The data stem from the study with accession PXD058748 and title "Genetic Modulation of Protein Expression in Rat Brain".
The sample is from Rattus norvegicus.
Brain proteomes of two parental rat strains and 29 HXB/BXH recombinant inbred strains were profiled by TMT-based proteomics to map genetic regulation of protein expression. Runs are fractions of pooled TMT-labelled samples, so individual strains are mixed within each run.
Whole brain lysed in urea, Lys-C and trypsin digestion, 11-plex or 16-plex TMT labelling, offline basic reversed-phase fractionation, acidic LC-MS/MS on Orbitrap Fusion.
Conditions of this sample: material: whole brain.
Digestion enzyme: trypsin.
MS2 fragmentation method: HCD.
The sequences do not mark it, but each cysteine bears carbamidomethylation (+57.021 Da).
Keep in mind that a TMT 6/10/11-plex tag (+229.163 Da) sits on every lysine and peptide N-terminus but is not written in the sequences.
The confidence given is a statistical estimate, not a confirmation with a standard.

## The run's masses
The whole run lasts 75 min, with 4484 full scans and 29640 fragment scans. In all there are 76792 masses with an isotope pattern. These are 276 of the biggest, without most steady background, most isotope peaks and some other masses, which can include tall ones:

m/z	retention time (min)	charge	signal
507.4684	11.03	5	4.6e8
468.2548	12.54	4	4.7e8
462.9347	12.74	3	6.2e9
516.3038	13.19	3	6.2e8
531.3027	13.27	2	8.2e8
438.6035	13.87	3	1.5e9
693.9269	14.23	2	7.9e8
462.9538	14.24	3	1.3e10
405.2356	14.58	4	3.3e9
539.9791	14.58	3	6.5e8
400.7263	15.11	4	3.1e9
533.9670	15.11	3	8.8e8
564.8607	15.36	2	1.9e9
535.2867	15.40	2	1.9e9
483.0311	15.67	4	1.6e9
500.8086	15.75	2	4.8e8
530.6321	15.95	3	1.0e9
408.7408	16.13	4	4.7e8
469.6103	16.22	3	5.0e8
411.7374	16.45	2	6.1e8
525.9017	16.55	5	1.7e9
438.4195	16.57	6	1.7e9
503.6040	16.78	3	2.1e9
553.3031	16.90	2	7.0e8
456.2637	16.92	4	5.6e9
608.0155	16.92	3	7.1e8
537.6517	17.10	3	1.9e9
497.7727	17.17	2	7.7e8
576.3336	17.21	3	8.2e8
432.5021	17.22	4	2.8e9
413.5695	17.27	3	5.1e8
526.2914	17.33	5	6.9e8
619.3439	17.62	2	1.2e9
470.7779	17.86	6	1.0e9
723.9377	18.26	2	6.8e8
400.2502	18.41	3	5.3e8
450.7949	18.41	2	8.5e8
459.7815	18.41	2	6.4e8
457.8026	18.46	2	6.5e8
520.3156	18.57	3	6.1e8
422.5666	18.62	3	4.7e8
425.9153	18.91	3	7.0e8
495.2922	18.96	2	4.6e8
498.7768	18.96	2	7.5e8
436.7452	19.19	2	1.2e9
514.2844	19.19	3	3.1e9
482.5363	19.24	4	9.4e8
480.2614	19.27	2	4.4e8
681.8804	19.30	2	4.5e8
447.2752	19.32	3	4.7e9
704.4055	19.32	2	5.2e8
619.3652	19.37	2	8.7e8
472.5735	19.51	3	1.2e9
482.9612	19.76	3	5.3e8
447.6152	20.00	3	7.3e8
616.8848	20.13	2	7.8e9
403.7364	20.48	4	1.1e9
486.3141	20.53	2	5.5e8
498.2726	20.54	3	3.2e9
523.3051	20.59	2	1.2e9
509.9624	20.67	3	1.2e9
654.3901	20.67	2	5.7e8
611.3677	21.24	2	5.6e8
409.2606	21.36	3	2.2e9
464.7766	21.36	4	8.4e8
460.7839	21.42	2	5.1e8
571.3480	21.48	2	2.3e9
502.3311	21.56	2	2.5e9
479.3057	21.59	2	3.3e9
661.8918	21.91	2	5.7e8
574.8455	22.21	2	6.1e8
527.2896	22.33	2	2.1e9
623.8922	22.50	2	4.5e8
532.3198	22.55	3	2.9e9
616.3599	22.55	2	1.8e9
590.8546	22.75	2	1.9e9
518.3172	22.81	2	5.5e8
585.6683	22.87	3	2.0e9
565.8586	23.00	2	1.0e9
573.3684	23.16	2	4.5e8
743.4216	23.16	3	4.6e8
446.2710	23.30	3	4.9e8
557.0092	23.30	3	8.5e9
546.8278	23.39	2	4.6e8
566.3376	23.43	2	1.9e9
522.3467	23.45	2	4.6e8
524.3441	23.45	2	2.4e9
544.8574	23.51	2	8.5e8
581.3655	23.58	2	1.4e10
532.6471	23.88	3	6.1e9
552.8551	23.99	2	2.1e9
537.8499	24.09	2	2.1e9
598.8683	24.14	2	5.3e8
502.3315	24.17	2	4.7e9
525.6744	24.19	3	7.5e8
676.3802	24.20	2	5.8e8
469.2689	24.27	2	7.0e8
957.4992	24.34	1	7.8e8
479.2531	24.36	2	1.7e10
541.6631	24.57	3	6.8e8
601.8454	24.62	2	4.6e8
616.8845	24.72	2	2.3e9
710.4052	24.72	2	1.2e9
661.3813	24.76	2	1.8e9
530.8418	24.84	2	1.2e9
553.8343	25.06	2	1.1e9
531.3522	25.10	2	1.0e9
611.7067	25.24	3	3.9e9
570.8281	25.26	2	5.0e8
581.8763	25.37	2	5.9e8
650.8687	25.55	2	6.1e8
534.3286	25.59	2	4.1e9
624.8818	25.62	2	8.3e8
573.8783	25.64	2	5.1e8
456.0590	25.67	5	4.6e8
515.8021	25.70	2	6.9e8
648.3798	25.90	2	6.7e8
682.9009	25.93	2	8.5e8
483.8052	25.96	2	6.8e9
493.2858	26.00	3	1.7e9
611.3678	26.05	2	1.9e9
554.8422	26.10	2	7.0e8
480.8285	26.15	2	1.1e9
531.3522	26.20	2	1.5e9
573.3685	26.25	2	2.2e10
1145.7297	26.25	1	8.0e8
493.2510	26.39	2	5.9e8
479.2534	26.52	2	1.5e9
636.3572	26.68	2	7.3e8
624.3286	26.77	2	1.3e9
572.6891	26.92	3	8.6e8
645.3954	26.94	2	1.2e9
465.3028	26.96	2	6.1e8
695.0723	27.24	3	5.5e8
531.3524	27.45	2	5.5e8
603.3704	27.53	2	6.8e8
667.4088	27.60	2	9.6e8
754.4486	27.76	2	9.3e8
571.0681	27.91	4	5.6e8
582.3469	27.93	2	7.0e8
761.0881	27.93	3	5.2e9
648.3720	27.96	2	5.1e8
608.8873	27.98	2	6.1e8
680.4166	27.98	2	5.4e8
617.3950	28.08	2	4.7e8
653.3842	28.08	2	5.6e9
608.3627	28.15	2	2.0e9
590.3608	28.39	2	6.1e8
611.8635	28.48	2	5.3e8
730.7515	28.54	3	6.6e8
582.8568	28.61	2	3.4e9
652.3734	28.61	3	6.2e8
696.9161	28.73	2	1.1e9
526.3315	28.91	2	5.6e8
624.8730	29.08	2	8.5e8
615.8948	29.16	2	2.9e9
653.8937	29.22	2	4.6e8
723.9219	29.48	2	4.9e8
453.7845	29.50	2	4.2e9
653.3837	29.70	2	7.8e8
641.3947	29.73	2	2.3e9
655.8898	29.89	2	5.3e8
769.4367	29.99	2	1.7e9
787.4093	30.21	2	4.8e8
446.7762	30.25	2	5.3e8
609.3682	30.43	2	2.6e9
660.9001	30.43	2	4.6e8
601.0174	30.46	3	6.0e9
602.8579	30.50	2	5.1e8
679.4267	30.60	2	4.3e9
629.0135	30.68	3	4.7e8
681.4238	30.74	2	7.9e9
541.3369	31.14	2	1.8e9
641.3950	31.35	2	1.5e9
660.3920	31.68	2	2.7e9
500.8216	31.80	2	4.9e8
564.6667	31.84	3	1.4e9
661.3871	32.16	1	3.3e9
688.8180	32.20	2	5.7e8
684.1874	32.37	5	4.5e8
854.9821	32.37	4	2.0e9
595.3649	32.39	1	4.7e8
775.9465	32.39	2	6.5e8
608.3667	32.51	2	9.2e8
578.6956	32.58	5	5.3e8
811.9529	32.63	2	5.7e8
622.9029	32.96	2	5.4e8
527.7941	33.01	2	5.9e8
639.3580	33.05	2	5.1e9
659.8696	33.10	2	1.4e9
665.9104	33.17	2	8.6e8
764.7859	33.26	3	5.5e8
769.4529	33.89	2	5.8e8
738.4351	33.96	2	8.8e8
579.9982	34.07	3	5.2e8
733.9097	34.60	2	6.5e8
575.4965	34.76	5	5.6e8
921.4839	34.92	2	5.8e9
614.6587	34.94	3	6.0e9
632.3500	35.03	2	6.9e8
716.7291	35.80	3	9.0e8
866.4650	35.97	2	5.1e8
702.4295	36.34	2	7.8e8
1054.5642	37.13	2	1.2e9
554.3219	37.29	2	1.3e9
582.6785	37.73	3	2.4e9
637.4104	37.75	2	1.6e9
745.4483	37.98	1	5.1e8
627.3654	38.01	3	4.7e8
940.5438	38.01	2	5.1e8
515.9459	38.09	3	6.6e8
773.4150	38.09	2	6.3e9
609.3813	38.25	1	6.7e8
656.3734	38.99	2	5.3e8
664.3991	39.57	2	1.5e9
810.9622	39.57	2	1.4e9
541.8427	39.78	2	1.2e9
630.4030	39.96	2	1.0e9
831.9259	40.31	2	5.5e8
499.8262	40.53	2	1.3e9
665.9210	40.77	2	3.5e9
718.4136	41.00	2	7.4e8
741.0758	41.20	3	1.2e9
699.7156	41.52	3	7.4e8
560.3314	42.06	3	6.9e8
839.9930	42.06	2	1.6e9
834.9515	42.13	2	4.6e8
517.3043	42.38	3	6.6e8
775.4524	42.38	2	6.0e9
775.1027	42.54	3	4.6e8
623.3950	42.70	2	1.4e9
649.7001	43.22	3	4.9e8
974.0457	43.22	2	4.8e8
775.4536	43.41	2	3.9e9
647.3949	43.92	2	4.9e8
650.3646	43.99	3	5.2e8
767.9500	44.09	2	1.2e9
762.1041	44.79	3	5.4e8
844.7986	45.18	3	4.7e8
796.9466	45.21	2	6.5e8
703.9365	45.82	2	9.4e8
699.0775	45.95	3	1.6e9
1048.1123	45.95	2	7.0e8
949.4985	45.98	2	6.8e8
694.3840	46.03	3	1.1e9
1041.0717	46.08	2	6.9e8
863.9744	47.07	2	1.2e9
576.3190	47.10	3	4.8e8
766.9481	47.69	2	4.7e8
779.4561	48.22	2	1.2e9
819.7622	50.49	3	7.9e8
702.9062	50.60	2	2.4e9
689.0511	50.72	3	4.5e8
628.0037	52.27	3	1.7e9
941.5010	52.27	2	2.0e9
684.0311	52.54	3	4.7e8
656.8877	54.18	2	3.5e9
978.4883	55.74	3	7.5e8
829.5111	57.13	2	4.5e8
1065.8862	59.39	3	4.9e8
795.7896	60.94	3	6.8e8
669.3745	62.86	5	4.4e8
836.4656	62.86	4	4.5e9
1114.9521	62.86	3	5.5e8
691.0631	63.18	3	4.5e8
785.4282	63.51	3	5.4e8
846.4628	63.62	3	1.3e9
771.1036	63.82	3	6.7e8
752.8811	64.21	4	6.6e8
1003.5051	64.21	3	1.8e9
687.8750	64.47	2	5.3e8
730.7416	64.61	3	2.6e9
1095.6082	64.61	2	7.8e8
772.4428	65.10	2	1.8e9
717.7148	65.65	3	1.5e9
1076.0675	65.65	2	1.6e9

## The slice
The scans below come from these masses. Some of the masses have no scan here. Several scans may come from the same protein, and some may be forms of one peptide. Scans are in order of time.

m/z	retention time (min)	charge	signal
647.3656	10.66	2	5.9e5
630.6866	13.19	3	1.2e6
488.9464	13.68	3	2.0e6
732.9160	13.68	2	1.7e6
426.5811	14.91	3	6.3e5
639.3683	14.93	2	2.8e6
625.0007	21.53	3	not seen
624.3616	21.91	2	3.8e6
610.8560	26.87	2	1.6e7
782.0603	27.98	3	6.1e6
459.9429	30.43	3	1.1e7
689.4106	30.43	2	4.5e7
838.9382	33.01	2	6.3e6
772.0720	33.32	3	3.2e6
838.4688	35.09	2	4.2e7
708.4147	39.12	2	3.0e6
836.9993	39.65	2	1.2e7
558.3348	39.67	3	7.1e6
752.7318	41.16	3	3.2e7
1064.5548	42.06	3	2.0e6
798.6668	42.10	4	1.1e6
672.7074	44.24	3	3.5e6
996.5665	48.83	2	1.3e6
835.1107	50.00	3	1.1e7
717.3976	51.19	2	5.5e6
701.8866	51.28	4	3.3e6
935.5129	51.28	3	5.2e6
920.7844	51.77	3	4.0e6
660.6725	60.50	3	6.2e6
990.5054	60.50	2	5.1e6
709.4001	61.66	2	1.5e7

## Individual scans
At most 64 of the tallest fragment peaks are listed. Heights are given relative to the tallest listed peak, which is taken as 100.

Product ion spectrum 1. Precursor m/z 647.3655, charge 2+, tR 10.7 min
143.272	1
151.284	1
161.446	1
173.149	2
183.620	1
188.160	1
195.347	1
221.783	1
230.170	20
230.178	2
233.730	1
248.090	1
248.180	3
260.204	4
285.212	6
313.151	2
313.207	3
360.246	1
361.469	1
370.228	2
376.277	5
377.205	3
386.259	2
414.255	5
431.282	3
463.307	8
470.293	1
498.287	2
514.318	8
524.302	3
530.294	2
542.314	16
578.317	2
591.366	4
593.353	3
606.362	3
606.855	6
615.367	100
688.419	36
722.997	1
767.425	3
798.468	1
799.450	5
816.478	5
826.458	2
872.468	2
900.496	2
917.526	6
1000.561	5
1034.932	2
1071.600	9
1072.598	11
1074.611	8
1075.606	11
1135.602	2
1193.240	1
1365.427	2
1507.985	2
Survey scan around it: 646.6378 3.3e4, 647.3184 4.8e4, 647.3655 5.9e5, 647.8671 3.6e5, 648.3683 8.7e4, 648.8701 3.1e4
Peptide: M[+15.9949]TQPQSK
Probability: 0.99
Runners-up: none found
Source protein: NF-kappa-B inhibitor-interacting Ras-like protein 2 (Nkiras2, A6HJ49)
Peak assignments: whole tag at 230.170 | internal-PQS at 313.151 | y1 at 376.277 | b1 at 377.205 | b2-CH4SO at 414.255 | y2 at 463.307 | b3-CH4SO at 542.314 | a3 at 578.317 | y3 at 591.366 | precursor-CH4SO^2+ at 615.367 | y4 at 688.419 | b5-CH4SO at 767.425 | y5-H2O at 798.468 | y5-NH3 at 799.450 | y5 at 816.478 | y6-NH3 at 900.496 | y6 at 917.526

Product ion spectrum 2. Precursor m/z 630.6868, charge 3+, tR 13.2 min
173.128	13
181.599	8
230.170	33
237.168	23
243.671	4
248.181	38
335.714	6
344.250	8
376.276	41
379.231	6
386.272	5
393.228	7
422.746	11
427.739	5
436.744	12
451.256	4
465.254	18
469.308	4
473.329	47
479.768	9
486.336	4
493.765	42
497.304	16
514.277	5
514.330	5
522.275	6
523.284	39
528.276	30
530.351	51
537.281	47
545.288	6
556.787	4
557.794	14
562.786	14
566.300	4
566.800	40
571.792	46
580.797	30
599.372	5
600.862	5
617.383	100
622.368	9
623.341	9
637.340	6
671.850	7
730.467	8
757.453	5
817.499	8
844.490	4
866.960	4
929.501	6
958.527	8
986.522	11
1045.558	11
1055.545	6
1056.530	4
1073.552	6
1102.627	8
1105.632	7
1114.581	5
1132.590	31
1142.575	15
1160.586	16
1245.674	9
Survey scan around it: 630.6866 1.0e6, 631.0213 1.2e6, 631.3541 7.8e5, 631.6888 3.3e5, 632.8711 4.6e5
Peptide: RGAPSSSGGSSISGPK
Probability: 0.99
Runners-up: none found
Source protein: Serine/threonine-protein kinase DCLK2 (Dclk2, Q5MPA9)
Peak assignments: whole tag at 230.170 | y2^2+ at 237.168 | y1 at 376.276 | b1 at 386.272 | b6^2+ at 393.228 | b7-H2O^2+ at 427.739 | b7^2+ at 436.744 | b8^2+ at 465.254 | y2 at 473.329 | a3 at 486.336 | b9^2+ at 493.765 | b3-NH3 at 497.304 | b3 at 514.330 | b10-H2O^2+ at 528.276 | y3 at 530.351 | b10^2+ at 537.281 | b11-H2O^2+ at 571.792 | b11^2+ at 580.797 | y4-H2O at 599.372 | y4 at 617.383 | b12^2+ at 637.340 | b13-H2O^2+ at 671.850 | y5 at 730.467 | y6 at 817.499 | b8 at 929.501 | a9 at 958.527 | b9 at 986.522 | a10 at 1045.558 | b10-H2O at 1055.545 | b10-NH3 at 1056.530 | b10 at 1073.552 | a11 at 1132.590 | b11-H2O at 1142.575 | b11 at 1160.586

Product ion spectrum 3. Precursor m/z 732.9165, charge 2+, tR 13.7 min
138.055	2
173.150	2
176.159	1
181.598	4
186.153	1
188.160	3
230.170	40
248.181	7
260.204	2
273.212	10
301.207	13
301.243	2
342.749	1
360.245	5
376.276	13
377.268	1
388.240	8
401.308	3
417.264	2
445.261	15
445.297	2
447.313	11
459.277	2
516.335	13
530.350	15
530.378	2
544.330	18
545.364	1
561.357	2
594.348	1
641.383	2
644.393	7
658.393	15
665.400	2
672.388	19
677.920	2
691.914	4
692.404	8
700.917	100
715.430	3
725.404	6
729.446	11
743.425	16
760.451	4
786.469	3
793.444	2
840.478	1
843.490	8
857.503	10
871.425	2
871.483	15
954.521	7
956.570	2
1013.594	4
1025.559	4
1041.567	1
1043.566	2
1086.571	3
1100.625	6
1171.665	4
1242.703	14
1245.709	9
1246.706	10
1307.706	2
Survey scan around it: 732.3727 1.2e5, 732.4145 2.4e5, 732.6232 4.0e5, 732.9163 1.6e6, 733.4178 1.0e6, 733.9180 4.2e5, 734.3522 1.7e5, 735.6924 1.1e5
Peptide: ASGVQAQM[+15.9949]AK
Probability: 0.99
Runners-up: none found
Source protein: RNA-binding motif, single-stranded-interacting protein 1 (Rbms1, Q5PQP1)
Peak assignments: whole tag at 230.170 | a1 at 273.212 | b1 at 301.207 | a2 at 360.245 | y1 at 376.276 | b2 at 388.240 | a3 at 417.264 | b3 at 445.261 | y2 at 447.313 | a4 at 516.335 | y3-CH4SO at 530.350 | b4 at 544.330 | y3 at 594.348 | a5 at 644.393 | b5 at 672.388 | precursor-CH4SO^2+ at 700.917 | a6 at 715.430 | y5-CH4SO at 729.446 | b6 at 743.425 | y5 at 793.444 | a7 at 843.490 | y6-CH4SO at 857.503 | b7 at 871.483 | b8-CH4SO at 954.521 | y7-CH4SO at 956.570 | y8-CH4SO at 1013.594 | b9-CH4SO at 1025.559 | y9-CH4SO at 1100.625

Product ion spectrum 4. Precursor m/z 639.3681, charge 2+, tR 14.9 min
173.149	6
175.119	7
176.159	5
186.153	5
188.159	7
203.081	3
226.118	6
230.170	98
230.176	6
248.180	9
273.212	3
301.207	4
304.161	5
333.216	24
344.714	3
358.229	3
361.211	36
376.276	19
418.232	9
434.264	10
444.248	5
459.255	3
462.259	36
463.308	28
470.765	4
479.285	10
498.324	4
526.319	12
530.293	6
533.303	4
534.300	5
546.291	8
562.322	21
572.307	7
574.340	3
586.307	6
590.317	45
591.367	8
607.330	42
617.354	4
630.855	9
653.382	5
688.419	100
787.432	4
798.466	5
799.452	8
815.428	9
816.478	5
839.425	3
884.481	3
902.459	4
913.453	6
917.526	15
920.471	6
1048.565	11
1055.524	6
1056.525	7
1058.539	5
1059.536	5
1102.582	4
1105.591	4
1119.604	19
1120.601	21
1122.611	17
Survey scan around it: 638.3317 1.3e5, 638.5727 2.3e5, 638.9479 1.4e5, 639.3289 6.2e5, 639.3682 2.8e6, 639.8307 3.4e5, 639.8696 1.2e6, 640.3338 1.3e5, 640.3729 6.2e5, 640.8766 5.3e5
Compared with scan 1, this peptide measures about 15.99 Da lighter. Shared peaks include scan 1's y1, y2, y3, y4, y5 and y6. Shifted by that mass: scan 1's b1 to 361.211.
Peptide: MTQPQSK
Probability: 0.99
Runners-up: none found
Source protein: NF-kappa-B inhibitor-interacting Ras-like protein 2 (Nkiras2, A6HJ49)
Peak assignments: internal-QP at 226.118 | whole tag at 230.170 | a1 at 333.216 | y4^2+ at 344.714 | b1 at 361.211 | y1 at 376.276 | a2 at 434.264 | b2-H2O at 444.248 | b2 at 462.259 | y2 at 463.308 | a3 at 562.322 | b3-H2O at 572.307 | y3-NH3 at 574.340 | b3 at 590.317 | y3 at 591.367 | precursor-NH3^2+ at 630.855 | y4 at 688.419 | a5 at 787.432 | y5-H2O at 798.466 | y5-NH3 at 799.452 | b5 at 815.428 | y5 at 816.478 | b6 at 902.459 | y6 at 917.526

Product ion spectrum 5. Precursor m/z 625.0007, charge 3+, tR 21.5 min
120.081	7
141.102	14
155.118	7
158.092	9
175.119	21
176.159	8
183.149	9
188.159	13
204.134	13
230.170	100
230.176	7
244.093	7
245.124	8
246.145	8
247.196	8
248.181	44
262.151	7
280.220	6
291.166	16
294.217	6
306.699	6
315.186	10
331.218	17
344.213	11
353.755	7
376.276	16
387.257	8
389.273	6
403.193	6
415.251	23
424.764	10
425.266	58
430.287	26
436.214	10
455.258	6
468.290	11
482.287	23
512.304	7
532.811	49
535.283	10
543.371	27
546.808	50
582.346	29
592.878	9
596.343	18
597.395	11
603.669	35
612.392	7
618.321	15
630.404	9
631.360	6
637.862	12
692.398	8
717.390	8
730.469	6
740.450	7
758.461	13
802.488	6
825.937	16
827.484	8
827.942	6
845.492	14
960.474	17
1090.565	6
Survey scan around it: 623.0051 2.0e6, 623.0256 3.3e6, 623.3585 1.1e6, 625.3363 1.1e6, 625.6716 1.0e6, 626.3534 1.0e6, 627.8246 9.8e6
Peptide: KFDNEVM[+15.9949]VSSSR
Probability: 0.99
Runners-up: none found
Source protein: 5'-3' exoribonuclease 1 (Xrn1, D4ABN8)
Peak assignments: imm. F at 120.081 | y1-NH3 at 158.092 | y1 at 175.119 | whole tag at 230.170 | y2-NH3 at 245.124 | y2 at 262.151 | b1^2+ at 294.217 | b3^2+ at 425.266 | y4 at 436.214 | b4^2+ at 482.287 | y5 at 535.283 | b5^2+ at 546.808 | b6^2+ at 596.343 | precursor-CH4SO^3+ at 603.669 | y6-CH4SO at 618.321 | y7-CH4SO at 717.390 | y9-CH4SO at 960.474

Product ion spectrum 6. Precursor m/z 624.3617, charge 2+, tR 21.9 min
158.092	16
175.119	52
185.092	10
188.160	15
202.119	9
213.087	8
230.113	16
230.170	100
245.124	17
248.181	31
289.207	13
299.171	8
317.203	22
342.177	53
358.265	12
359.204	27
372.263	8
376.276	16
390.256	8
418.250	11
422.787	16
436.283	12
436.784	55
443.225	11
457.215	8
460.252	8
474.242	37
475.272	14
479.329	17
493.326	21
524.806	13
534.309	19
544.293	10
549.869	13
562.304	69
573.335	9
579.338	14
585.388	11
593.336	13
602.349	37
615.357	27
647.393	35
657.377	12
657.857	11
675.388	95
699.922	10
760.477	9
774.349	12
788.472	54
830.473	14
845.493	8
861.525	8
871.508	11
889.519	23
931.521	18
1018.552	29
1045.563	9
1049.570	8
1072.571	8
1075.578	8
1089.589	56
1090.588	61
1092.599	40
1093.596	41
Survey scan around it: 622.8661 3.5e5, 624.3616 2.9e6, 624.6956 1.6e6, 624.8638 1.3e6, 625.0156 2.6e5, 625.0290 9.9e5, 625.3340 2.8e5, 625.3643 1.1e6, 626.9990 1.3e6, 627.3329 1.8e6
Peptide: STGSLLTPSR
Probability: 0.99
Runners-up: none found
Source protein: Rho GTPase-activating protein 21 (Arhgap21, A0A8I6GDA1)
Peak assignments: y1-NH3 at 158.092 | y1 at 175.119 | internal-PS at 185.092 | whole tag at 230.170 | y2-NH3 at 245.124 | a1 at 289.207 | b1 at 317.203 | y3-NH3 at 342.177 | y3 at 359.204 | a2 at 390.256 | b2 at 418.250 | y4-NH3 at 443.225 | y4 at 460.252 | b3 at 475.272 | a4 at 534.309 | b4-H2O at 544.293 | b4 at 562.304 | y5 at 573.335 | precursor-H2O^2+ at 615.357 | a5 at 647.393 | b5-H2O at 657.377 | b5 at 675.388 | a6 at 760.477 | b6 at 788.472 | y8 at 830.473 | a7 at 861.525 | b7-H2O at 871.508 | b7 at 889.519 | y9 at 931.521

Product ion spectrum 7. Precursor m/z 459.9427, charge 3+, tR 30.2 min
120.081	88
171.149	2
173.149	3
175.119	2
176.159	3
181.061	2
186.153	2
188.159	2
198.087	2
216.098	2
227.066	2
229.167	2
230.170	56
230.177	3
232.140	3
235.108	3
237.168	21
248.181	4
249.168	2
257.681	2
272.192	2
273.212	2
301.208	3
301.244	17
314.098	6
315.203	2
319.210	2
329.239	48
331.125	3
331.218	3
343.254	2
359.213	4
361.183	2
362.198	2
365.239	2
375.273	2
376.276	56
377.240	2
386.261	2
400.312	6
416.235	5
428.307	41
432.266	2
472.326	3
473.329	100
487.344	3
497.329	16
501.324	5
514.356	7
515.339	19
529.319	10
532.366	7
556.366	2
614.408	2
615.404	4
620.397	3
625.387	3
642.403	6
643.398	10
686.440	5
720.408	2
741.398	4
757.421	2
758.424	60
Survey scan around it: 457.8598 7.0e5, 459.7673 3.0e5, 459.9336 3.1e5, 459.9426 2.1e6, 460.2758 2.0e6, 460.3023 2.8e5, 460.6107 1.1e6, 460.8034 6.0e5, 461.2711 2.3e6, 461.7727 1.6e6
Peptide: VVSQDFPK
Probability: 0.99
Runners-up: none found
Source protein: Glutamate receptor 1 (Gria1, P19490)
Peak assignments: imm. F at 120.081 | internal-SQ-H2O at 198.087 | internal-SQ at 216.098 | whole tag at 230.170 | y2^2+ at 237.168 | a1 at 301.244 | b1 at 329.239 | internal-SQD at 331.125 | y4-H2O^2+ at 359.213 | y1 at 376.276 | a2 at 400.312 | b2 at 428.307 | y2 at 473.329 | a3 at 487.344 | b3-H2O at 497.329 | b3 at 515.339 | a4 at 615.404 | y3 at 620.397 | b4-H2O at 625.387 | b4 at 643.398 | b5-NH3 at 741.398 | b5 at 758.424

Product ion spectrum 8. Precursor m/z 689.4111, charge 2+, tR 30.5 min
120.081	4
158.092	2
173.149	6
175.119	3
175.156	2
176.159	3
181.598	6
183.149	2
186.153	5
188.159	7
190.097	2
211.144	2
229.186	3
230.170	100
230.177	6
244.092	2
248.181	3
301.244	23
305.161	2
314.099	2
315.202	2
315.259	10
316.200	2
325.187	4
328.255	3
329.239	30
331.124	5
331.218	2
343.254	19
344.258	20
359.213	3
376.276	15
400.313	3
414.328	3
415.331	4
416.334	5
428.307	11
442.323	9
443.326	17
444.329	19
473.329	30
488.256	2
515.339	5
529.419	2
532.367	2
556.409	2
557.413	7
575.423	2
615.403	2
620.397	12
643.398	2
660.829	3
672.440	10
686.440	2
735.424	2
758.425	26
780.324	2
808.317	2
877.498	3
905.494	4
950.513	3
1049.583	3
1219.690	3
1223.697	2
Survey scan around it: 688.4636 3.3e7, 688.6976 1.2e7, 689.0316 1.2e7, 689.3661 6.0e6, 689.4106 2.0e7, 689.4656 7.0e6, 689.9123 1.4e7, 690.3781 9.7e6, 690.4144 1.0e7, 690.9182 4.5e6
Same neutral mass as scan 7, at another charge and at about the same time. Recurring here: that scan's b1, b2, b3, b4, b5, y1, y2 and y3.
Peptide: VVSQDFPK
Probability: 0.99
Runners-up: none found
Source protein: Glutamate receptor 1 (Gria1, P19490)
Peak assignments: imm. F at 120.081 | whole tag at 230.170 | a1 at 301.244 | b1 at 329.239 | internal-SQD at 331.124 | y4-H2O^2+ at 359.213 | y1 at 376.276 | a2 at 400.313 | b2 at 428.307 | y2 at 473.329 | b3 at 515.339 | a4 at 615.403 | y3 at 620.397 | b4 at 643.398 | y4 at 735.424 | b5 at 758.425 | a6 at 877.498 | b6 at 905.494 | y6 at 950.513 | y7 at 1049.583

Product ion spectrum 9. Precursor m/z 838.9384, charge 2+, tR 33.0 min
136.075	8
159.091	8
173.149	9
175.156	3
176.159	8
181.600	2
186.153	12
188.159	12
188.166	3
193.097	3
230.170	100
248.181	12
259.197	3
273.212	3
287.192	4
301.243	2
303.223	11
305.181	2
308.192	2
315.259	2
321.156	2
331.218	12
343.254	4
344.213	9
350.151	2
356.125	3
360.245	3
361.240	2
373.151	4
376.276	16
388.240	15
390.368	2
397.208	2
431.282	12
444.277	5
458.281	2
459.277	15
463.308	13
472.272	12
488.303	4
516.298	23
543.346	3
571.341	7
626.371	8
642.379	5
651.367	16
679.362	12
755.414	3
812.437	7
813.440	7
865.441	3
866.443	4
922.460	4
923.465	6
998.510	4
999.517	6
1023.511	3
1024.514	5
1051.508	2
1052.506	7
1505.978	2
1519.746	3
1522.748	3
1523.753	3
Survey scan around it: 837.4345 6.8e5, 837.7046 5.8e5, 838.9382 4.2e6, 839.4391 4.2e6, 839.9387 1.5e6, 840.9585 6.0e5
Peptide: TGAGYWGEYSK
Probability: 0.99
Runners-up: none found
Source protein: Sphingomyelin phosphodiesterase (Smpd1, Q5XIA6)
Peak assignments: imm. Y at 136.075 | imm. W at 159.091 | whole tag at 230.170 | a1 at 303.223 | b1 at 331.218 | a2 at 360.245 | internal-WGE at 373.151 | y1 at 376.276 | b2 at 388.240 | a3 at 431.282 | b3 at 459.277 | y2 at 463.308 | a4 at 488.303 | b4 at 516.298 | y3 at 626.371 | a5 at 651.367 | b5 at 679.362 | y4 at 755.414 | y5 at 812.437 | y5 isotope at 813.440 | b6 at 865.441 | b7 at 922.460 | y6 at 998.510 | a8 at 1023.511 | b8 at 1051.508

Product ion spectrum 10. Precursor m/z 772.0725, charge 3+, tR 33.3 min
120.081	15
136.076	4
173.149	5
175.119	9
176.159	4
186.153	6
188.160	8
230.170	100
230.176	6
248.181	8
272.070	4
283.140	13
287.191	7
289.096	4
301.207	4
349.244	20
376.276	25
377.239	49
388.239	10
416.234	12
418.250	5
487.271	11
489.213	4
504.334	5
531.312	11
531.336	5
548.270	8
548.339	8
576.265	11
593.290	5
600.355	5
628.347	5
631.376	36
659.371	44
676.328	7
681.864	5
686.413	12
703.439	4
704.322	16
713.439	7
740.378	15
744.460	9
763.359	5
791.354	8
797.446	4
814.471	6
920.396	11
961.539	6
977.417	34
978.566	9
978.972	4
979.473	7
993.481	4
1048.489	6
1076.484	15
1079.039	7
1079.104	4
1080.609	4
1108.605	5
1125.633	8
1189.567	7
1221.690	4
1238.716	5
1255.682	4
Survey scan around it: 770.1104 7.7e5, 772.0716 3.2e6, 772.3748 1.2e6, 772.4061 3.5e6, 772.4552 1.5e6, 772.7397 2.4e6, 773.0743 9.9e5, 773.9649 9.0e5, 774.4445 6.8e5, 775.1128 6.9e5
Peptide: GECQSEGVLFFQGNRK
Probability: 0.99
Runners-up: none found
Source protein: Hemopexin (Hpx, P20059)
Peak assignments: imm. F at 120.081 | whole tag at 230.170 | b1 at 287.191 | y1 at 376.276 | a2 at 388.239 | b2 at 416.234 | a3 at 548.270 | b3 at 576.265 | a4 at 676.328 | y4-NH3 at 686.413 | y4 at 703.439 | b4 at 704.322 | a5 at 763.359 | b5 at 791.354 | y5-NH3 at 814.471 | b6 at 920.396 | y6-NH3 at 961.539 | b7 at 977.417 | y6 at 978.566 | a8 at 1048.489 | b8 at 1076.484 | y7-NH3 at 1108.605 | y7 at 1125.633 | b9 at 1189.567 | y8-NH3 at 1221.690 | y8 at 1238.716

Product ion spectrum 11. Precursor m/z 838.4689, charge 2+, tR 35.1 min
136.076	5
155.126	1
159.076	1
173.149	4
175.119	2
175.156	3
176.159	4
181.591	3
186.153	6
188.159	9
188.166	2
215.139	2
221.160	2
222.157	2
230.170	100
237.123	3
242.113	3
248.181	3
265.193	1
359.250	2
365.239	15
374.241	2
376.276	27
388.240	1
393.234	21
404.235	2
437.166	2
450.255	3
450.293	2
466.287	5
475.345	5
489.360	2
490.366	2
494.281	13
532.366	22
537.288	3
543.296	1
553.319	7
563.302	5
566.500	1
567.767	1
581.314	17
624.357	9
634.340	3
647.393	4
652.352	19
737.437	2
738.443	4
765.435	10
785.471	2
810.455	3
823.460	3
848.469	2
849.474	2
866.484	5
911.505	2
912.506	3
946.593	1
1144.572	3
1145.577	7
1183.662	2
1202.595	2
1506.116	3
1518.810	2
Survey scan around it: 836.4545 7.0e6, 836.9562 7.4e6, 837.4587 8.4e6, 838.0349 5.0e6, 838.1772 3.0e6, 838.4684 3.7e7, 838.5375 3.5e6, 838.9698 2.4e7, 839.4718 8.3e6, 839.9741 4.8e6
Peptide: YTSALTYDGVK
Probability: 0.99
Runners-up: none found
Source protein: Glutamate receptor 1 (Gria1, P19490)
Peak assignments: imm. Y at 136.076 | internal-SA at 159.076 | internal-LT at 215.139 | whole tag at 230.170 | y1-NH3 at 359.250 | a1 at 365.239 | y1 at 376.276 | b1 at 393.234 | internal-TYDG at 437.166 | a2 at 466.287 | y2 at 475.345 | b2 at 494.281 | y3 at 532.366 | a3 at 553.319 | b3-H2O at 563.302 | b3 at 581.314 | a4 at 624.357 | b4-H2O at 634.340 | y4 at 647.393 | b4 at 652.352 | a5 at 737.437 | b5 at 765.435 | y5 at 810.455 | b6-H2O at 848.469 | b6 at 866.484 | y6 at 911.505 | b8 at 1144.572

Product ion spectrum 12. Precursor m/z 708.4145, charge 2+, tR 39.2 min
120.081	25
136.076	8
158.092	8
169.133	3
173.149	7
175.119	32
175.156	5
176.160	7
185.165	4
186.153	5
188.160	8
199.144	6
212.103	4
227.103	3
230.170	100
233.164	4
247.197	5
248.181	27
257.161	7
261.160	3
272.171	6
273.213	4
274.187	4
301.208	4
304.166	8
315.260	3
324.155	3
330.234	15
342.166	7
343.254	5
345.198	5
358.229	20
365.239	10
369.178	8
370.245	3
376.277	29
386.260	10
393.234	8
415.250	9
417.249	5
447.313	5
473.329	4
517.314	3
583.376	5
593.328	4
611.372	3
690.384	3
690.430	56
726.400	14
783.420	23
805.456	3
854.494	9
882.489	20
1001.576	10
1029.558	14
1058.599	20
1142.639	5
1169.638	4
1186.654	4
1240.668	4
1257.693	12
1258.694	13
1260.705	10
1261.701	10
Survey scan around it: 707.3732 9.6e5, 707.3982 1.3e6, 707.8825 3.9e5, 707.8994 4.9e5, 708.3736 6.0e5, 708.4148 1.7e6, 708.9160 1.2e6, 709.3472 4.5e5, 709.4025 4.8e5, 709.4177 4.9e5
Peptide: QGPVDGVFLVR
Probability: 0.99
Runners-up: none found
Source protein: Growth factor receptor-bound protein 14 (Grb14, O88900)
Peak assignments: imm. F at 120.081 | y1-NH3 at 158.092 | y1 at 175.119 | whole tag at 230.170 | internal-FL-CO at 233.164 | y2-NH3 at 257.161 | internal-FL at 261.160 | y2 at 274.187 | internal-GVF at 304.166 | a1 at 330.234 | b1 at 358.229 | internal-GPVD at 369.178 | y3-NH3 at 370.245 | b2 at 415.250 | internal-GVFL at 417.249 | y4-NH3 at 517.314 | a4 at 583.376 | b4 at 611.372 | y6 at 690.430 | b5 at 726.400 | b6 at 783.420 | y7 at 805.456 | a7 at 854.494 | b7 at 882.489 | y9 at 1001.576 | b8 at 1029.558 | y10 at 1058.599 | b9 at 1142.639

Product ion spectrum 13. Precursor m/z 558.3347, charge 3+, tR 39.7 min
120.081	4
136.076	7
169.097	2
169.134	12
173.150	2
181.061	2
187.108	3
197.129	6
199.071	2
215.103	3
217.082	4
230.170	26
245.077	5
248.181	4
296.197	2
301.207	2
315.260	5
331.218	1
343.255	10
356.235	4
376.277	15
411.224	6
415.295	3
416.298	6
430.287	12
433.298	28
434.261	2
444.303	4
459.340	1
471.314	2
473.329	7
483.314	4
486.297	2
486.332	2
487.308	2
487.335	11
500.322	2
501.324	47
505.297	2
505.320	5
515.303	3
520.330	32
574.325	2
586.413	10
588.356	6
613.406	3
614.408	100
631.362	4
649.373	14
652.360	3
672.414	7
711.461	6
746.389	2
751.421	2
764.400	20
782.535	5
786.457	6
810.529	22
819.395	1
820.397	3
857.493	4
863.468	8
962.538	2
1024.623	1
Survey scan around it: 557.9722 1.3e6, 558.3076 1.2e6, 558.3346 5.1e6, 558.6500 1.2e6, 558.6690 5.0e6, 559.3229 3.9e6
Peptide: ISALPVVDESGK
Probability: 0.99
Runners-up: none found
Source protein: a variant or close relative of 5'-AMP-activated protein kinase subunit gamma-1 (Prkag1, P80385)
Peak assignments: internal-PV-CO at 169.134 | internal-VD-CO at 187.108 | internal-PV at 197.129 | internal-ES-H2O at 199.071 | internal-VD at 215.103 | internal-ES at 217.082 | whole tag at 230.170 | internal-DE at 245.077 | internal-PVV at 296.197 | a1 at 315.260 | b1 at 343.255 | y1 at 376.277 | internal-PVVD at 411.224 | b2 at 430.287 | y2 at 433.298 | a3 at 473.329 | b3-H2O at 483.314 | b3 at 501.324 | y3 at 520.330 | a4 at 586.413 | b4 at 614.408 | y4-H2O at 631.362 | y4 at 649.373 | b5 at 711.461 | y5-H2O at 746.389 | y5 at 764.400 | a6 at 782.535 | b6 at 810.529 | y6 at 863.468 | y7 at 962.538 | b8 at 1024.623

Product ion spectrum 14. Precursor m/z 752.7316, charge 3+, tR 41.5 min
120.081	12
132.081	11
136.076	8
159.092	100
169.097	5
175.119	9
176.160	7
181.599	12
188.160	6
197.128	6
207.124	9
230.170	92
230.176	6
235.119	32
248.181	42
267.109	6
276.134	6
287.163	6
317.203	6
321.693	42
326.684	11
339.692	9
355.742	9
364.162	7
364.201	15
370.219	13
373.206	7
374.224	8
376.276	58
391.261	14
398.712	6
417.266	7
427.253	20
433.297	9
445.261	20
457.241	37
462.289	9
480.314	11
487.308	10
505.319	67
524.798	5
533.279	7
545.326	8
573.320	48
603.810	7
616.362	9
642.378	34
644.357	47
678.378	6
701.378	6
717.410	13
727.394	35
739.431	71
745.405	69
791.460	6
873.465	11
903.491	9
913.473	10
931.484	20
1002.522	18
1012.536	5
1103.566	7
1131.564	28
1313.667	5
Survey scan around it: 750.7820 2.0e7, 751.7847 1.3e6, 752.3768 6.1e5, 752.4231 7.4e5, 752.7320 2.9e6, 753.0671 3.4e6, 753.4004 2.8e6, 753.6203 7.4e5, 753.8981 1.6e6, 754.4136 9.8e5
Peptide: SGAQATWAELSWPHEK
Probability: 0.99
Runners-up: none found
Source protein: Hemopexin (Hpx, P20059)
Peak assignments: imm. W at 159.092 | internal-PH-CO at 207.124 | whole tag at 230.170 | internal-PH at 235.119 | internal-HE at 267.109 | b1 at 317.203 | y3^2+ at 321.693 | internal-PHE at 364.162 | y4^2+ at 370.219 | b2 at 374.224 | y1 at 376.276 | a3 at 417.266 | b3-H2O at 427.253 | b3 at 445.261 | y2-H2O at 487.308 | y2 at 505.319 | a4 at 545.326 | b4 at 573.320 | a5 at 616.362 | y3 at 642.378 | b5 at 644.357 | a6 at 717.410 | b6-H2O at 727.394 | y4 at 739.431 | b6 at 745.405 | a7 at 903.491 | b7-H2O at 913.473 | b7 at 931.484 | b8 at 1002.522 | y6 at 1012.536 | a9 at 1103.566 | b9 at 1131.564 | b11-H2O at 1313.667

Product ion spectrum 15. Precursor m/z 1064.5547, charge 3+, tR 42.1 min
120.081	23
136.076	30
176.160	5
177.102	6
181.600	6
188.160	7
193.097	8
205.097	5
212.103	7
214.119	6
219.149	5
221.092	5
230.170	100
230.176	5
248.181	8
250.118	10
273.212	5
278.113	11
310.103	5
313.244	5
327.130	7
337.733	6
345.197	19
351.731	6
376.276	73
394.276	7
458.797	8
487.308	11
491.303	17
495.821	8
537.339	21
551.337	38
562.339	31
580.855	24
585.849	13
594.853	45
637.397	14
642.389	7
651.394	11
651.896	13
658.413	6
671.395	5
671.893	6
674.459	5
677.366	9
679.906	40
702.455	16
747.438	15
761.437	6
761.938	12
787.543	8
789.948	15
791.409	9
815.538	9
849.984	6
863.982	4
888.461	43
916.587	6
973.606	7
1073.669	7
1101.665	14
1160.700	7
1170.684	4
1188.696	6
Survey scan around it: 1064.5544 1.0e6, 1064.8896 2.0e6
Peptide: DKITGQSLGYGFVNYSDPNDADK
Probability: 0.99
Runners-up: none found
Source protein: ELAV-like protein (Elavl3, A0A8I6ATM0)
Peak assignments: imm. F at 120.081 | imm. Y at 136.076 | internal-GF-CO at 177.102 | internal-GY-CO at 193.097 | internal-GF at 205.097 | internal-PN at 212.103 | internal-VN at 214.119 | internal-GY at 221.092 | whole tag at 230.170 | internal-NY-CO at 250.118 | internal-NY at 278.113 | internal-DPN at 327.130 | b1 at 345.197 | b2^2+ at 351.731 | y1 at 376.276 | b4^2+ at 458.797 | b5^2+ at 487.308 | y2 at 491.303 | b6^2+ at 551.337 | y3 at 562.339 | b7-H2O^2+ at 585.849 | b7^2+ at 594.853 | b8-H2O^2+ at 642.389 | b8^2+ at 651.394 | b8^2+ isotope at 651.896 | b9-NH3^2+ at 671.395 | b9-NH3^2+ isotope at 671.893 | a2 at 674.459 | y4 at 677.366 | b9^2+ at 679.906 | b2 at 702.455 | b10^2+ at 761.437 | a3 at 787.543 | b11^2+ at 789.948 | y5 at 791.409 | b3 at 815.538 | y6 at 888.461 | b4 at 916.587 | b5 at 973.606 | a6 at 1073.669 | b6 at 1101.665 | a7 at 1160.700 | b7-H2O at 1170.684 | b7 at 1188.696

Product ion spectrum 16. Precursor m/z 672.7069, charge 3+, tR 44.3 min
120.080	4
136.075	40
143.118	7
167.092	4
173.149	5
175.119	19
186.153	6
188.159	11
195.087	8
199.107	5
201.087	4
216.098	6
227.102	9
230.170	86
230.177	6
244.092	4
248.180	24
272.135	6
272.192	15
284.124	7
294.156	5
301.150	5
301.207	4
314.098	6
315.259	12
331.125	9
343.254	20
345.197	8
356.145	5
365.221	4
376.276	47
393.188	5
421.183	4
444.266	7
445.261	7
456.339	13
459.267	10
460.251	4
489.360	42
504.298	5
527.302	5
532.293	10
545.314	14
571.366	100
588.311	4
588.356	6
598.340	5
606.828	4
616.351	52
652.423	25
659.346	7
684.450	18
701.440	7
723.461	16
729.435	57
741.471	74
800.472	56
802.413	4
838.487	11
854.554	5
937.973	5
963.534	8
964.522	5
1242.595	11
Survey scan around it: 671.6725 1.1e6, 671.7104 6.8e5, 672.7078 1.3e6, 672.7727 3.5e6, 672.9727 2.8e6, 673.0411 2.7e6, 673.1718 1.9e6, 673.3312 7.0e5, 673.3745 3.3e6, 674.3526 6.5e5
Peptide: DVTALAYSQDAYLK
Probability: 0.99
Runners-up: none found
Source protein: Rho GTPase-activating protein 21 (Arhgap21, A0A8I6GDA1)
Peak assignments: imm. Y at 136.075 | whole tag at 230.170 | internal-SQD at 331.125 | b1 at 345.197 | y1 at 376.276 | b2 at 444.266 | y2 at 489.360 | b3 at 545.314 | a4 at 588.356 | b4-H2O at 598.340 | b4 at 616.351 | y3 at 652.423 | a5 at 701.440 | y4 at 723.461 | b5 at 729.435 | b6 at 800.472 | y5 at 838.487 | b7 at 963.534

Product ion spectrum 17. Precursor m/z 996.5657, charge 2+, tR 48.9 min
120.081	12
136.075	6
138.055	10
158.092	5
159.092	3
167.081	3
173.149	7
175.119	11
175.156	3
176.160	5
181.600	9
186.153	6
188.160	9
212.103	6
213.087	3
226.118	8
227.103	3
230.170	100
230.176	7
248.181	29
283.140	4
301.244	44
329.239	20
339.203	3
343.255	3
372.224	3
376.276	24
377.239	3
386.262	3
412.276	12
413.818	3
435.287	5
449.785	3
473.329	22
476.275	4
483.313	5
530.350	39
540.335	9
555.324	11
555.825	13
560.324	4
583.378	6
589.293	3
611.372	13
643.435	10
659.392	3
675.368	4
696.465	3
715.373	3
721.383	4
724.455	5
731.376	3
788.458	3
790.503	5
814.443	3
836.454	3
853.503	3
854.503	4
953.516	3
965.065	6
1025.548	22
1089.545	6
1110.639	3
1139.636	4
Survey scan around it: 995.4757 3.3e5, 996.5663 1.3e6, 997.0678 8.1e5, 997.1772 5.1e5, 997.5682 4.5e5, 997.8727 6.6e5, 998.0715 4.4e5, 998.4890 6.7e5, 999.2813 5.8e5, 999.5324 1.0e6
Peptide: VM[+15.9949]AGALEGDIFIGPK
Probability: 0.50
Runners-up: VM[+15.9949]AGALEGDLFIGPK (confidence 0.50)
Source protein: Alpha-centractin (Actr1a, P85515)
Peak assignments, assuming the first: imm. F at 120.081 | whole tag at 230.170 | a1 at 301.244 | b1 at 329.239 | y1 at 376.276 | b2-CH4SO at 412.276 | y2 at 473.329 | b2 at 476.275 | b3-CH4SO at 483.313 | y3 at 530.350 | b4-CH4SO at 540.335 | b5-CH4SO at 611.372 | y4 at 643.435 | b5 at 675.368 | b6-CH4SO at 724.455 | b6 at 788.458 | y5 at 790.503 | b7-CH4SO at 853.503 | b9-CH4SO at 1025.548 | b9 at 1089.545

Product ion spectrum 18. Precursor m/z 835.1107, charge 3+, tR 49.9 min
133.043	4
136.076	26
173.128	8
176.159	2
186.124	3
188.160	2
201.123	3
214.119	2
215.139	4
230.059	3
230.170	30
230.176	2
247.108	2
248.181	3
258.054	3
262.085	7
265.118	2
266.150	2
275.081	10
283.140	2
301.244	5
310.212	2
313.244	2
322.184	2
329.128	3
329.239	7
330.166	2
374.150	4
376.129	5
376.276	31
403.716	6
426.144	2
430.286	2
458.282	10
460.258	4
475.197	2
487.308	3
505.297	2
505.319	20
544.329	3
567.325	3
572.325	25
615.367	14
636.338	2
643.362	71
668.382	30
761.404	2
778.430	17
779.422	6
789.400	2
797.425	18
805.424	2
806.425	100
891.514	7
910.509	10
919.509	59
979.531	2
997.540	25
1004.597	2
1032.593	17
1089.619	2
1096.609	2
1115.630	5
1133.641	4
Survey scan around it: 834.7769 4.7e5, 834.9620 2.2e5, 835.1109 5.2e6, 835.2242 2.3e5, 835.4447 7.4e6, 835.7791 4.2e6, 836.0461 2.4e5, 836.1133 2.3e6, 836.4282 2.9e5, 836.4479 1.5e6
Peptide: VENAYILTCNVSLEYEK
Probability: 0.99
Runners-up: none found
Source protein: T-complex protein 1 subunit zeta (Cct6a, F7ELS2)
Peak assignments: imm. C(cam) at 133.043 | imm. Y at 136.076 | internal-SL-CO at 173.128 | internal-NV-CO at 186.124 | internal-SL at 201.123 | internal-NV at 214.119 | internal-LT at 215.139 | whole tag at 230.170 | internal-TC at 262.085 | internal-CN at 275.081 | a1 at 301.244 | b1 at 329.239 | internal-SLE at 330.166 | internal-CNV at 374.150 | internal-TCN at 376.129 | y1 at 376.276 | a2 at 430.286 | b2 at 458.282 | internal-TCNV at 475.197 | y2-H2O at 487.308 | y2 at 505.319 | a3 at 544.329 | b3 at 572.325 | a4 at 615.367 | b4 at 643.362 | y3 at 668.382 | a5 at 778.430 | b5-NH3 at 789.400 | y4 at 797.425 | b5 at 806.425 | a6 at 891.514 | y5 at 910.509 | b6 at 919.509 | y6-H2O at 979.531 | y6 at 997.540 | a7 at 1004.597 | b7 at 1032.593 | y7 at 1096.609 | b8-H2O at 1115.630 | b8 at 1133.641

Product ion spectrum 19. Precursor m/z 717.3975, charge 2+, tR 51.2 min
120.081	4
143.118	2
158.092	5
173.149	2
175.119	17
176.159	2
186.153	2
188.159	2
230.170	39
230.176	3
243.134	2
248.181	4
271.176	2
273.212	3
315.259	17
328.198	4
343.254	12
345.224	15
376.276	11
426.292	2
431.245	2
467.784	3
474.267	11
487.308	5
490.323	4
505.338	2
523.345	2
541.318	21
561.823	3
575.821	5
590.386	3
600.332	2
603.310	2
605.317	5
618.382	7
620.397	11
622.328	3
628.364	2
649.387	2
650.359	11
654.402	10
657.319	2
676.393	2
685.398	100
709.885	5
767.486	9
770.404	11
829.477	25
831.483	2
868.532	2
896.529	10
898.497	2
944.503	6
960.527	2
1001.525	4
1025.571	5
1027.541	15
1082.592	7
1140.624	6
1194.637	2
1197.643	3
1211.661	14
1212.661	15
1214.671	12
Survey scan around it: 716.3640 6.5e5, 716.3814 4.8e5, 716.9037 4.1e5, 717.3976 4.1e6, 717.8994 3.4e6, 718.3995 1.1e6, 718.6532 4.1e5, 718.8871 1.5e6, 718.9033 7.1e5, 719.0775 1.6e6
Peptide: LM[+15.9949]DLLEEGLR
Probability: 0.99
Runners-up: none found
Source protein: Arginine--tRNA ligase, cytoplasmic (Rars1, P40329)
Peak assignments: y1-NH3 at 158.092 | y1 at 175.119 | whole tag at 230.170 | y2-NH3 at 271.176 | a1 at 315.259 | y3-NH3 at 328.198 | b1 at 343.254 | y3 at 345.224 | b2-CH4SO at 426.292 | y4 at 474.267 | b3-CH4SO at 541.318 | y5 at 603.310 | b3 at 605.317 | b4-CH4SO at 654.402 | precursor-CH4SO^2+ at 685.398 | b5-CH4SO at 767.486 | y7 at 829.477 | b5 at 831.483 | b6-CH4SO at 896.529 | y8 at 944.503 | b6 at 960.527 | b7-CH4SO at 1025.571 | y9-CH4SO at 1027.541 | b8-CH4SO at 1082.592

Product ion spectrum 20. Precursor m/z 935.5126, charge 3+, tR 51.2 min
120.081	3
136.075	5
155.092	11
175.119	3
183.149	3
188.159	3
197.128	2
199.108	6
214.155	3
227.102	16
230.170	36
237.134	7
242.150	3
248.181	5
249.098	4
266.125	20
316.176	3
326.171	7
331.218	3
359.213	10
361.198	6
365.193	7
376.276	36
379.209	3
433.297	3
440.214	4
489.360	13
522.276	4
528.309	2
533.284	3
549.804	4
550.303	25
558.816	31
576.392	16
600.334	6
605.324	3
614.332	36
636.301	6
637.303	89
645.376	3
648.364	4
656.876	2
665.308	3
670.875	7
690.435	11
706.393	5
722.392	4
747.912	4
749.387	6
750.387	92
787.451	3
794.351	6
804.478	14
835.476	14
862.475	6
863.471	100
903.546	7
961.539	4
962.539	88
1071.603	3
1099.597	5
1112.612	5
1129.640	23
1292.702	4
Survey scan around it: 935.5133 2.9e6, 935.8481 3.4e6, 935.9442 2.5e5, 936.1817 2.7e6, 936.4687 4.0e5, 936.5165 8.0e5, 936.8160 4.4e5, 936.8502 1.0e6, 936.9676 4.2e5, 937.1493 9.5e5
Peptide: EYDLIVHQLATYPEVNNSIK
Probability: 0.99
Runners-up: none found
Source protein: Vacuolar protein sorting-associated protein 26A (Vps26a, Q6AY86)
Peak assignments: imm. Y at 136.075 | internal-PE-CO at 199.108 | internal-QL-CO at 214.155 | internal-PE at 227.102 | whole tag at 230.170 | internal-VH at 237.134 | internal-QL at 242.150 | internal-HQ at 266.125 | internal-PEV at 326.171 | a1 at 331.218 | b1 at 359.213 | internal-VHQ at 365.193 | y1 at 376.276 | internal-HQL at 379.209 | internal-PEVN at 440.214 | y2 at 489.360 | b2 at 522.276 | b7^2+ at 550.303 | y3 at 576.392 | b8-H2O^2+ at 605.324 | b8^2+ at 614.332 | b3 at 637.303 | b9^2+ at 670.875 | y4 at 690.435 | b10^2+ at 706.393 | a4 at 722.392 | b11-H2O^2+ at 747.912 | b4 at 750.387 | y5-NH3 at 787.451 | y5 at 804.478 | a5 at 835.476 | b5 at 863.471 | y6 at 903.546 | b6 at 962.539 | a7 at 1071.603 | b7 at 1099.597 | y8-NH3 at 1112.612 | y8 at 1129.640 | y9 at 1292.702

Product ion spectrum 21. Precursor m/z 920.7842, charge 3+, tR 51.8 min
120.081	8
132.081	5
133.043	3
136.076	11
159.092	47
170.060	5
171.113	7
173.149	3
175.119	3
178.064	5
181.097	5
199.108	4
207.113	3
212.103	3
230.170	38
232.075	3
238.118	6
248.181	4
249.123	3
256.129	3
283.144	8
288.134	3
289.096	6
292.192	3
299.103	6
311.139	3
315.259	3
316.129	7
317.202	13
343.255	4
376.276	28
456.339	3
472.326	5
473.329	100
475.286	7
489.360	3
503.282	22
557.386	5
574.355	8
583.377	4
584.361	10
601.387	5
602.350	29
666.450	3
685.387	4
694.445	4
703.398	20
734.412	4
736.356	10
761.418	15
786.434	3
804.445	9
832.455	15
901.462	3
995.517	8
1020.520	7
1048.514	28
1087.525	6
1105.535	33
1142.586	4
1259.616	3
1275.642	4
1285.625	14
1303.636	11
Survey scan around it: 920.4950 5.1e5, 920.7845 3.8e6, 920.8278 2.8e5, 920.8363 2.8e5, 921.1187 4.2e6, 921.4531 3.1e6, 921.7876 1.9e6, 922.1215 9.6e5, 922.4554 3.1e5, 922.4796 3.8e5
Peptide: SWVTTDEGPTWEFYACQPK
Probability: 0.99
Runners-up: none found
Source protein: Netrin G2 (Ntng2, A0A8I5ZVI0)
Peak assignments: imm. F at 120.081 | imm. C(cam) at 133.043 | imm. Y at 136.076 | imm. W at 159.092 | internal-PT-CO at 171.113 | internal-PT-H2O at 181.097 | internal-PT at 199.108 | whole tag at 230.170 | internal-AC at 232.075 | internal-GPT-H2O at 238.118 | internal-GPT at 256.129 | internal-FY-CO at 283.144 | internal-TW at 288.134 | internal-CQ at 289.096 | internal-FY at 311.139 | internal-WE at 316.129 | b1 at 317.202 | y1 at 376.276 | y2 at 473.329 | a2 at 475.286 | b2 at 503.282 | a3 at 574.355 | y3-H2O at 583.377 | y3-NH3 at 584.361 | y3 at 601.387 | b3 at 602.350 | b4-H2O at 685.387 | b4 at 703.398 | y4 at 761.418 | b5-H2O at 786.434 | b5 at 804.445 | y5 at 832.455 | b6-H2O at 901.462 | y6 at 995.517 | a7 at 1020.520 | b7 at 1048.514 | b8-H2O at 1087.525 | b8 at 1105.535 | y7 at 1142.586 | a10 at 1275.642 | b10-H2O at 1285.625 | b10 at 1303.636

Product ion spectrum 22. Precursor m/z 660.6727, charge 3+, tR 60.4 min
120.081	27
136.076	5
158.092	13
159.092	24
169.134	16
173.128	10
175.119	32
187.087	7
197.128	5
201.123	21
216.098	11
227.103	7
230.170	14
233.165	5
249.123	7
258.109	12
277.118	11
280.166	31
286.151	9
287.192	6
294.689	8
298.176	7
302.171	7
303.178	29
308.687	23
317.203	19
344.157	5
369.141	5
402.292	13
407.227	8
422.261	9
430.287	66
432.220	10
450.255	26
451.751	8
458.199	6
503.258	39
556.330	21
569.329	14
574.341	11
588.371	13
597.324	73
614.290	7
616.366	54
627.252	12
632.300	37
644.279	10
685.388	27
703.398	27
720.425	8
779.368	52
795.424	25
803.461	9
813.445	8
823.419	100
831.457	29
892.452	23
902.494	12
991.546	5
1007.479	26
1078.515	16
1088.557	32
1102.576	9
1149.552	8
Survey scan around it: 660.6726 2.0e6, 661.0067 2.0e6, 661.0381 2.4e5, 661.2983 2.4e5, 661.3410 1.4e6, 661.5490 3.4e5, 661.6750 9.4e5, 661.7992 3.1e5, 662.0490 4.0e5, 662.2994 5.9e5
Peptide: SLWSQAADLFEAEGAR
Probability: 0.99
Runners-up: none found
Source protein: Glutamyl-tRNA(Gln) amidotransferase subunit A, mitochondrial (Qrsl1, Q5FWT5)
Peak assignments: imm. F at 120.081 | y1-NH3 at 158.092 | imm. W at 159.092 | y1 at 175.119 | internal-SQ at 216.098 | whole tag at 230.170 | internal-FE-CO at 249.123 | internal-AAD at 258.109 | internal-FE at 277.118 | y3-NH3 at 286.151 | y3 at 303.178 | b1 at 317.203 | a2 at 402.292 | b2 at 430.287 | y4 at 432.220 | y5 at 503.258 | a3 at 588.371 | y6-H2O at 614.290 | b3 at 616.366 | y6 at 632.300 | b4-H2O at 685.388 | b4 at 703.398 | y7 at 779.368 | a5 at 803.461 | b5-H2O at 813.445 | b5 at 831.457 | y8 at 892.452 | b6 at 902.494 | y9 at 1007.479 | y10 at 1078.515 | b8 at 1088.557 | y11 at 1149.552

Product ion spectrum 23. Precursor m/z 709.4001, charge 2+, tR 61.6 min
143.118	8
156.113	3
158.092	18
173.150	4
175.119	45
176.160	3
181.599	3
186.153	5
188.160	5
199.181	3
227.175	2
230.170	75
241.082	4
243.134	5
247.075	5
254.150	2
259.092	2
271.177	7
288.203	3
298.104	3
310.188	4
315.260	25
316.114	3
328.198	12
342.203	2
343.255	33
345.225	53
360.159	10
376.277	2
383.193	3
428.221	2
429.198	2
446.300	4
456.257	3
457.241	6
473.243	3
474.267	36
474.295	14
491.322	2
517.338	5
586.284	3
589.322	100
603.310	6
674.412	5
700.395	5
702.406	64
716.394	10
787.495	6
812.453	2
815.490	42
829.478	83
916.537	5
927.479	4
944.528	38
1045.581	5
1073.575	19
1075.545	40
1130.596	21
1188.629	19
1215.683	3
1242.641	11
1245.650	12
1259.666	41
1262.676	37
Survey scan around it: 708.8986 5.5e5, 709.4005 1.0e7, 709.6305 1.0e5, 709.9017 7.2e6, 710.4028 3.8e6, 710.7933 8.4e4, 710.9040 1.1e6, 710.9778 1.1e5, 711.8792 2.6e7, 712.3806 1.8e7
Compared with scan 19, the neutral mass is about 15.99 Da lighter. The peaks in common include scan 19's b1, y1, y3, y4, y5 and y7. Shifted by that mass: that scan's b3 to 589.322, b5 to 815.490, b6 to 944.528.
Peptide: LMDLLEEGLR
Probability: 0.99
Runners-up: none found
Source protein: Arginine--tRNA ligase, cytoplasmic (Rars1, P40329)
Peak assignments: y1-NH3 at 158.092 | y1 at 175.119 | internal-LL-CO at 199.181 | internal-LL at 227.175 | whole tag at 230.170 | internal-EE-H2O at 241.082 | internal-LE at 243.134 | internal-MD at 247.075 | internal-EE at 259.092 | y2-NH3 at 271.177 | y2 at 288.203 | internal-EEG-H2O at 298.104 | a1 at 315.260 | internal-EEG at 316.114 | y3-NH3 at 328.198 | internal-DLL at 342.203 | b1 at 343.255 | y3 at 345.225 | internal-MDL at 360.159 | internal-LEEG at 429.198 | a2 at 446.300 | y4-H2O at 456.257 | y4-NH3 at 457.241 | internal-MDLL at 473.243 | y4 at 474.267 | b2 at 474.295 | y5-NH3 at 586.284 | b3 at 589.322 | y5 at 603.310 | a4 at 674.412 | precursor-H2O^2+ at 700.395 | b4 at 702.406 | y6 at 716.394 | a5 at 787.495 | y7-NH3 at 812.453 | b5 at 815.490 | y7 at 829.478 | a6 at 916.537 | y8-NH3 at 927.479 | b6 at 944.528 | a7 at 1045.581 | b7 at 1073.575 | y9 at 1075.545 | b8 at 1130.596

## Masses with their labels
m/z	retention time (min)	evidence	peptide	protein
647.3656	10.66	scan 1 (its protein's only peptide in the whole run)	M[+15.9949]TQPQSK	Nkiras2 (rests on one peptide)
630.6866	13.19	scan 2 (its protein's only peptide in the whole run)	RGAPSSSGGSSISGPK	Dclk2 (rests on one peptide)
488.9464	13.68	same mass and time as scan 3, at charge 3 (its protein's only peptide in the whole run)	ASGVQAQM[+15.9949]AK	Rbms1 (rests on one peptide)
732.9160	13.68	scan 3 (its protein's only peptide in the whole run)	ASGVQAQM[+15.9949]AK	Rbms1 (rests on one peptide)
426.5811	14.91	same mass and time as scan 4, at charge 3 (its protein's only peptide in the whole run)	MTQPQSK	Nkiras2 (rests on one peptide)
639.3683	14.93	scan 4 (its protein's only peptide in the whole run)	MTQPQSK	Nkiras2 (rests on one peptide)
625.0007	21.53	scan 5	KFDNEVM[+15.9949]VSSSR	Xrn1
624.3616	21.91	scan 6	STGSLLTPSR	Arhgap21
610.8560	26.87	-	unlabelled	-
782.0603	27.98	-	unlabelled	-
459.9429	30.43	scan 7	VVSQDFPK	Gria1
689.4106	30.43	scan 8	VVSQDFPK	Gria1
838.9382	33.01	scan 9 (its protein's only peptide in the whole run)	TGAGYWGEYSK	Smpd1 (rests on one peptide)
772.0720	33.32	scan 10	GECQSEGVLFFQGNRK	Hpx
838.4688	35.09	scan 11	YTSALTYDGVK	Gria1
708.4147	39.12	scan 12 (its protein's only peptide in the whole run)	QGPVDGVFLVR	Grb14 (rests on one peptide)
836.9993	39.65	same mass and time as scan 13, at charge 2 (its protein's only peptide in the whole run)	ISALPVVDESGK	a variant or close relative of Prkag1 (rests on one peptide)
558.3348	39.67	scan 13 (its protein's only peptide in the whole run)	ISALPVVDESGK	a variant or close relative of Prkag1 (rests on one peptide)
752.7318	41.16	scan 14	SGAQATWAELSWPHEK	Hpx
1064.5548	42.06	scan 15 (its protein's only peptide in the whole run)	DKITGQSLGYGFVNYSDPNDADK	Elavl3 (rests on one peptide)
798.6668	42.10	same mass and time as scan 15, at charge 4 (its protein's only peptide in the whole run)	DKITGQSLGYGFVNYSDPNDADK	Elavl3 (rests on one peptide)
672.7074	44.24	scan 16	DVTALAYSQDAYLK	Arhgap21
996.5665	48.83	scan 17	VM[+15.9949]AGALEGDIFIGPK (I or L uncertain)	Actr1a
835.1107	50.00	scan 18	VENAYILTCNVSLEYEK	Cct6a
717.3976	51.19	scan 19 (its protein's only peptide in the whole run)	LM[+15.9949]DLLEEGLR	Rars1 (rests on one peptide)
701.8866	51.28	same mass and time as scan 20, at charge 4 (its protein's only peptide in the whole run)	EYDLIVHQLATYPEVNNSIK	Vps26a (rests on one peptide)
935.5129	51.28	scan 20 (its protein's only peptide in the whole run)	EYDLIVHQLATYPEVNNSIK	Vps26a (rests on one peptide)
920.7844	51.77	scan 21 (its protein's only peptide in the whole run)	SWVTTDEGPTWEFYACQPK	Ntng2 (rests on one peptide)
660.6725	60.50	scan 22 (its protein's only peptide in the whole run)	SLWSQAADLFEAEGAR	Qrsl1 (rests on one peptide)
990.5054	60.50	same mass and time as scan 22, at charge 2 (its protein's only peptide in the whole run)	SLWSQAADLFEAEGAR	Qrsl1 (rests on one peptide)
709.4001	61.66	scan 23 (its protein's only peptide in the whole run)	LMDLLEEGLR	Rars1 (rests on one peptide)

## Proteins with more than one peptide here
- Scans 6 and 16: 2 peptides of Rho GTPase-activating protein 21 (Arhgap21, A0A8I6GDA1). These scans cover residues 175-188 and 1763-1772 of its 1981 residues.
- Scans 7, 8 and 11: 2 peptides of Glutamate receptor 1 (Gria1, P19490). These scans cover residues 288-298 and 879-886 of its 907 residues.
- Scans 10 and 14: 2 peptides of Hemopexin (Hpx, P20059). These scans cover residues 151-166 and 385-400 of its 460 residues.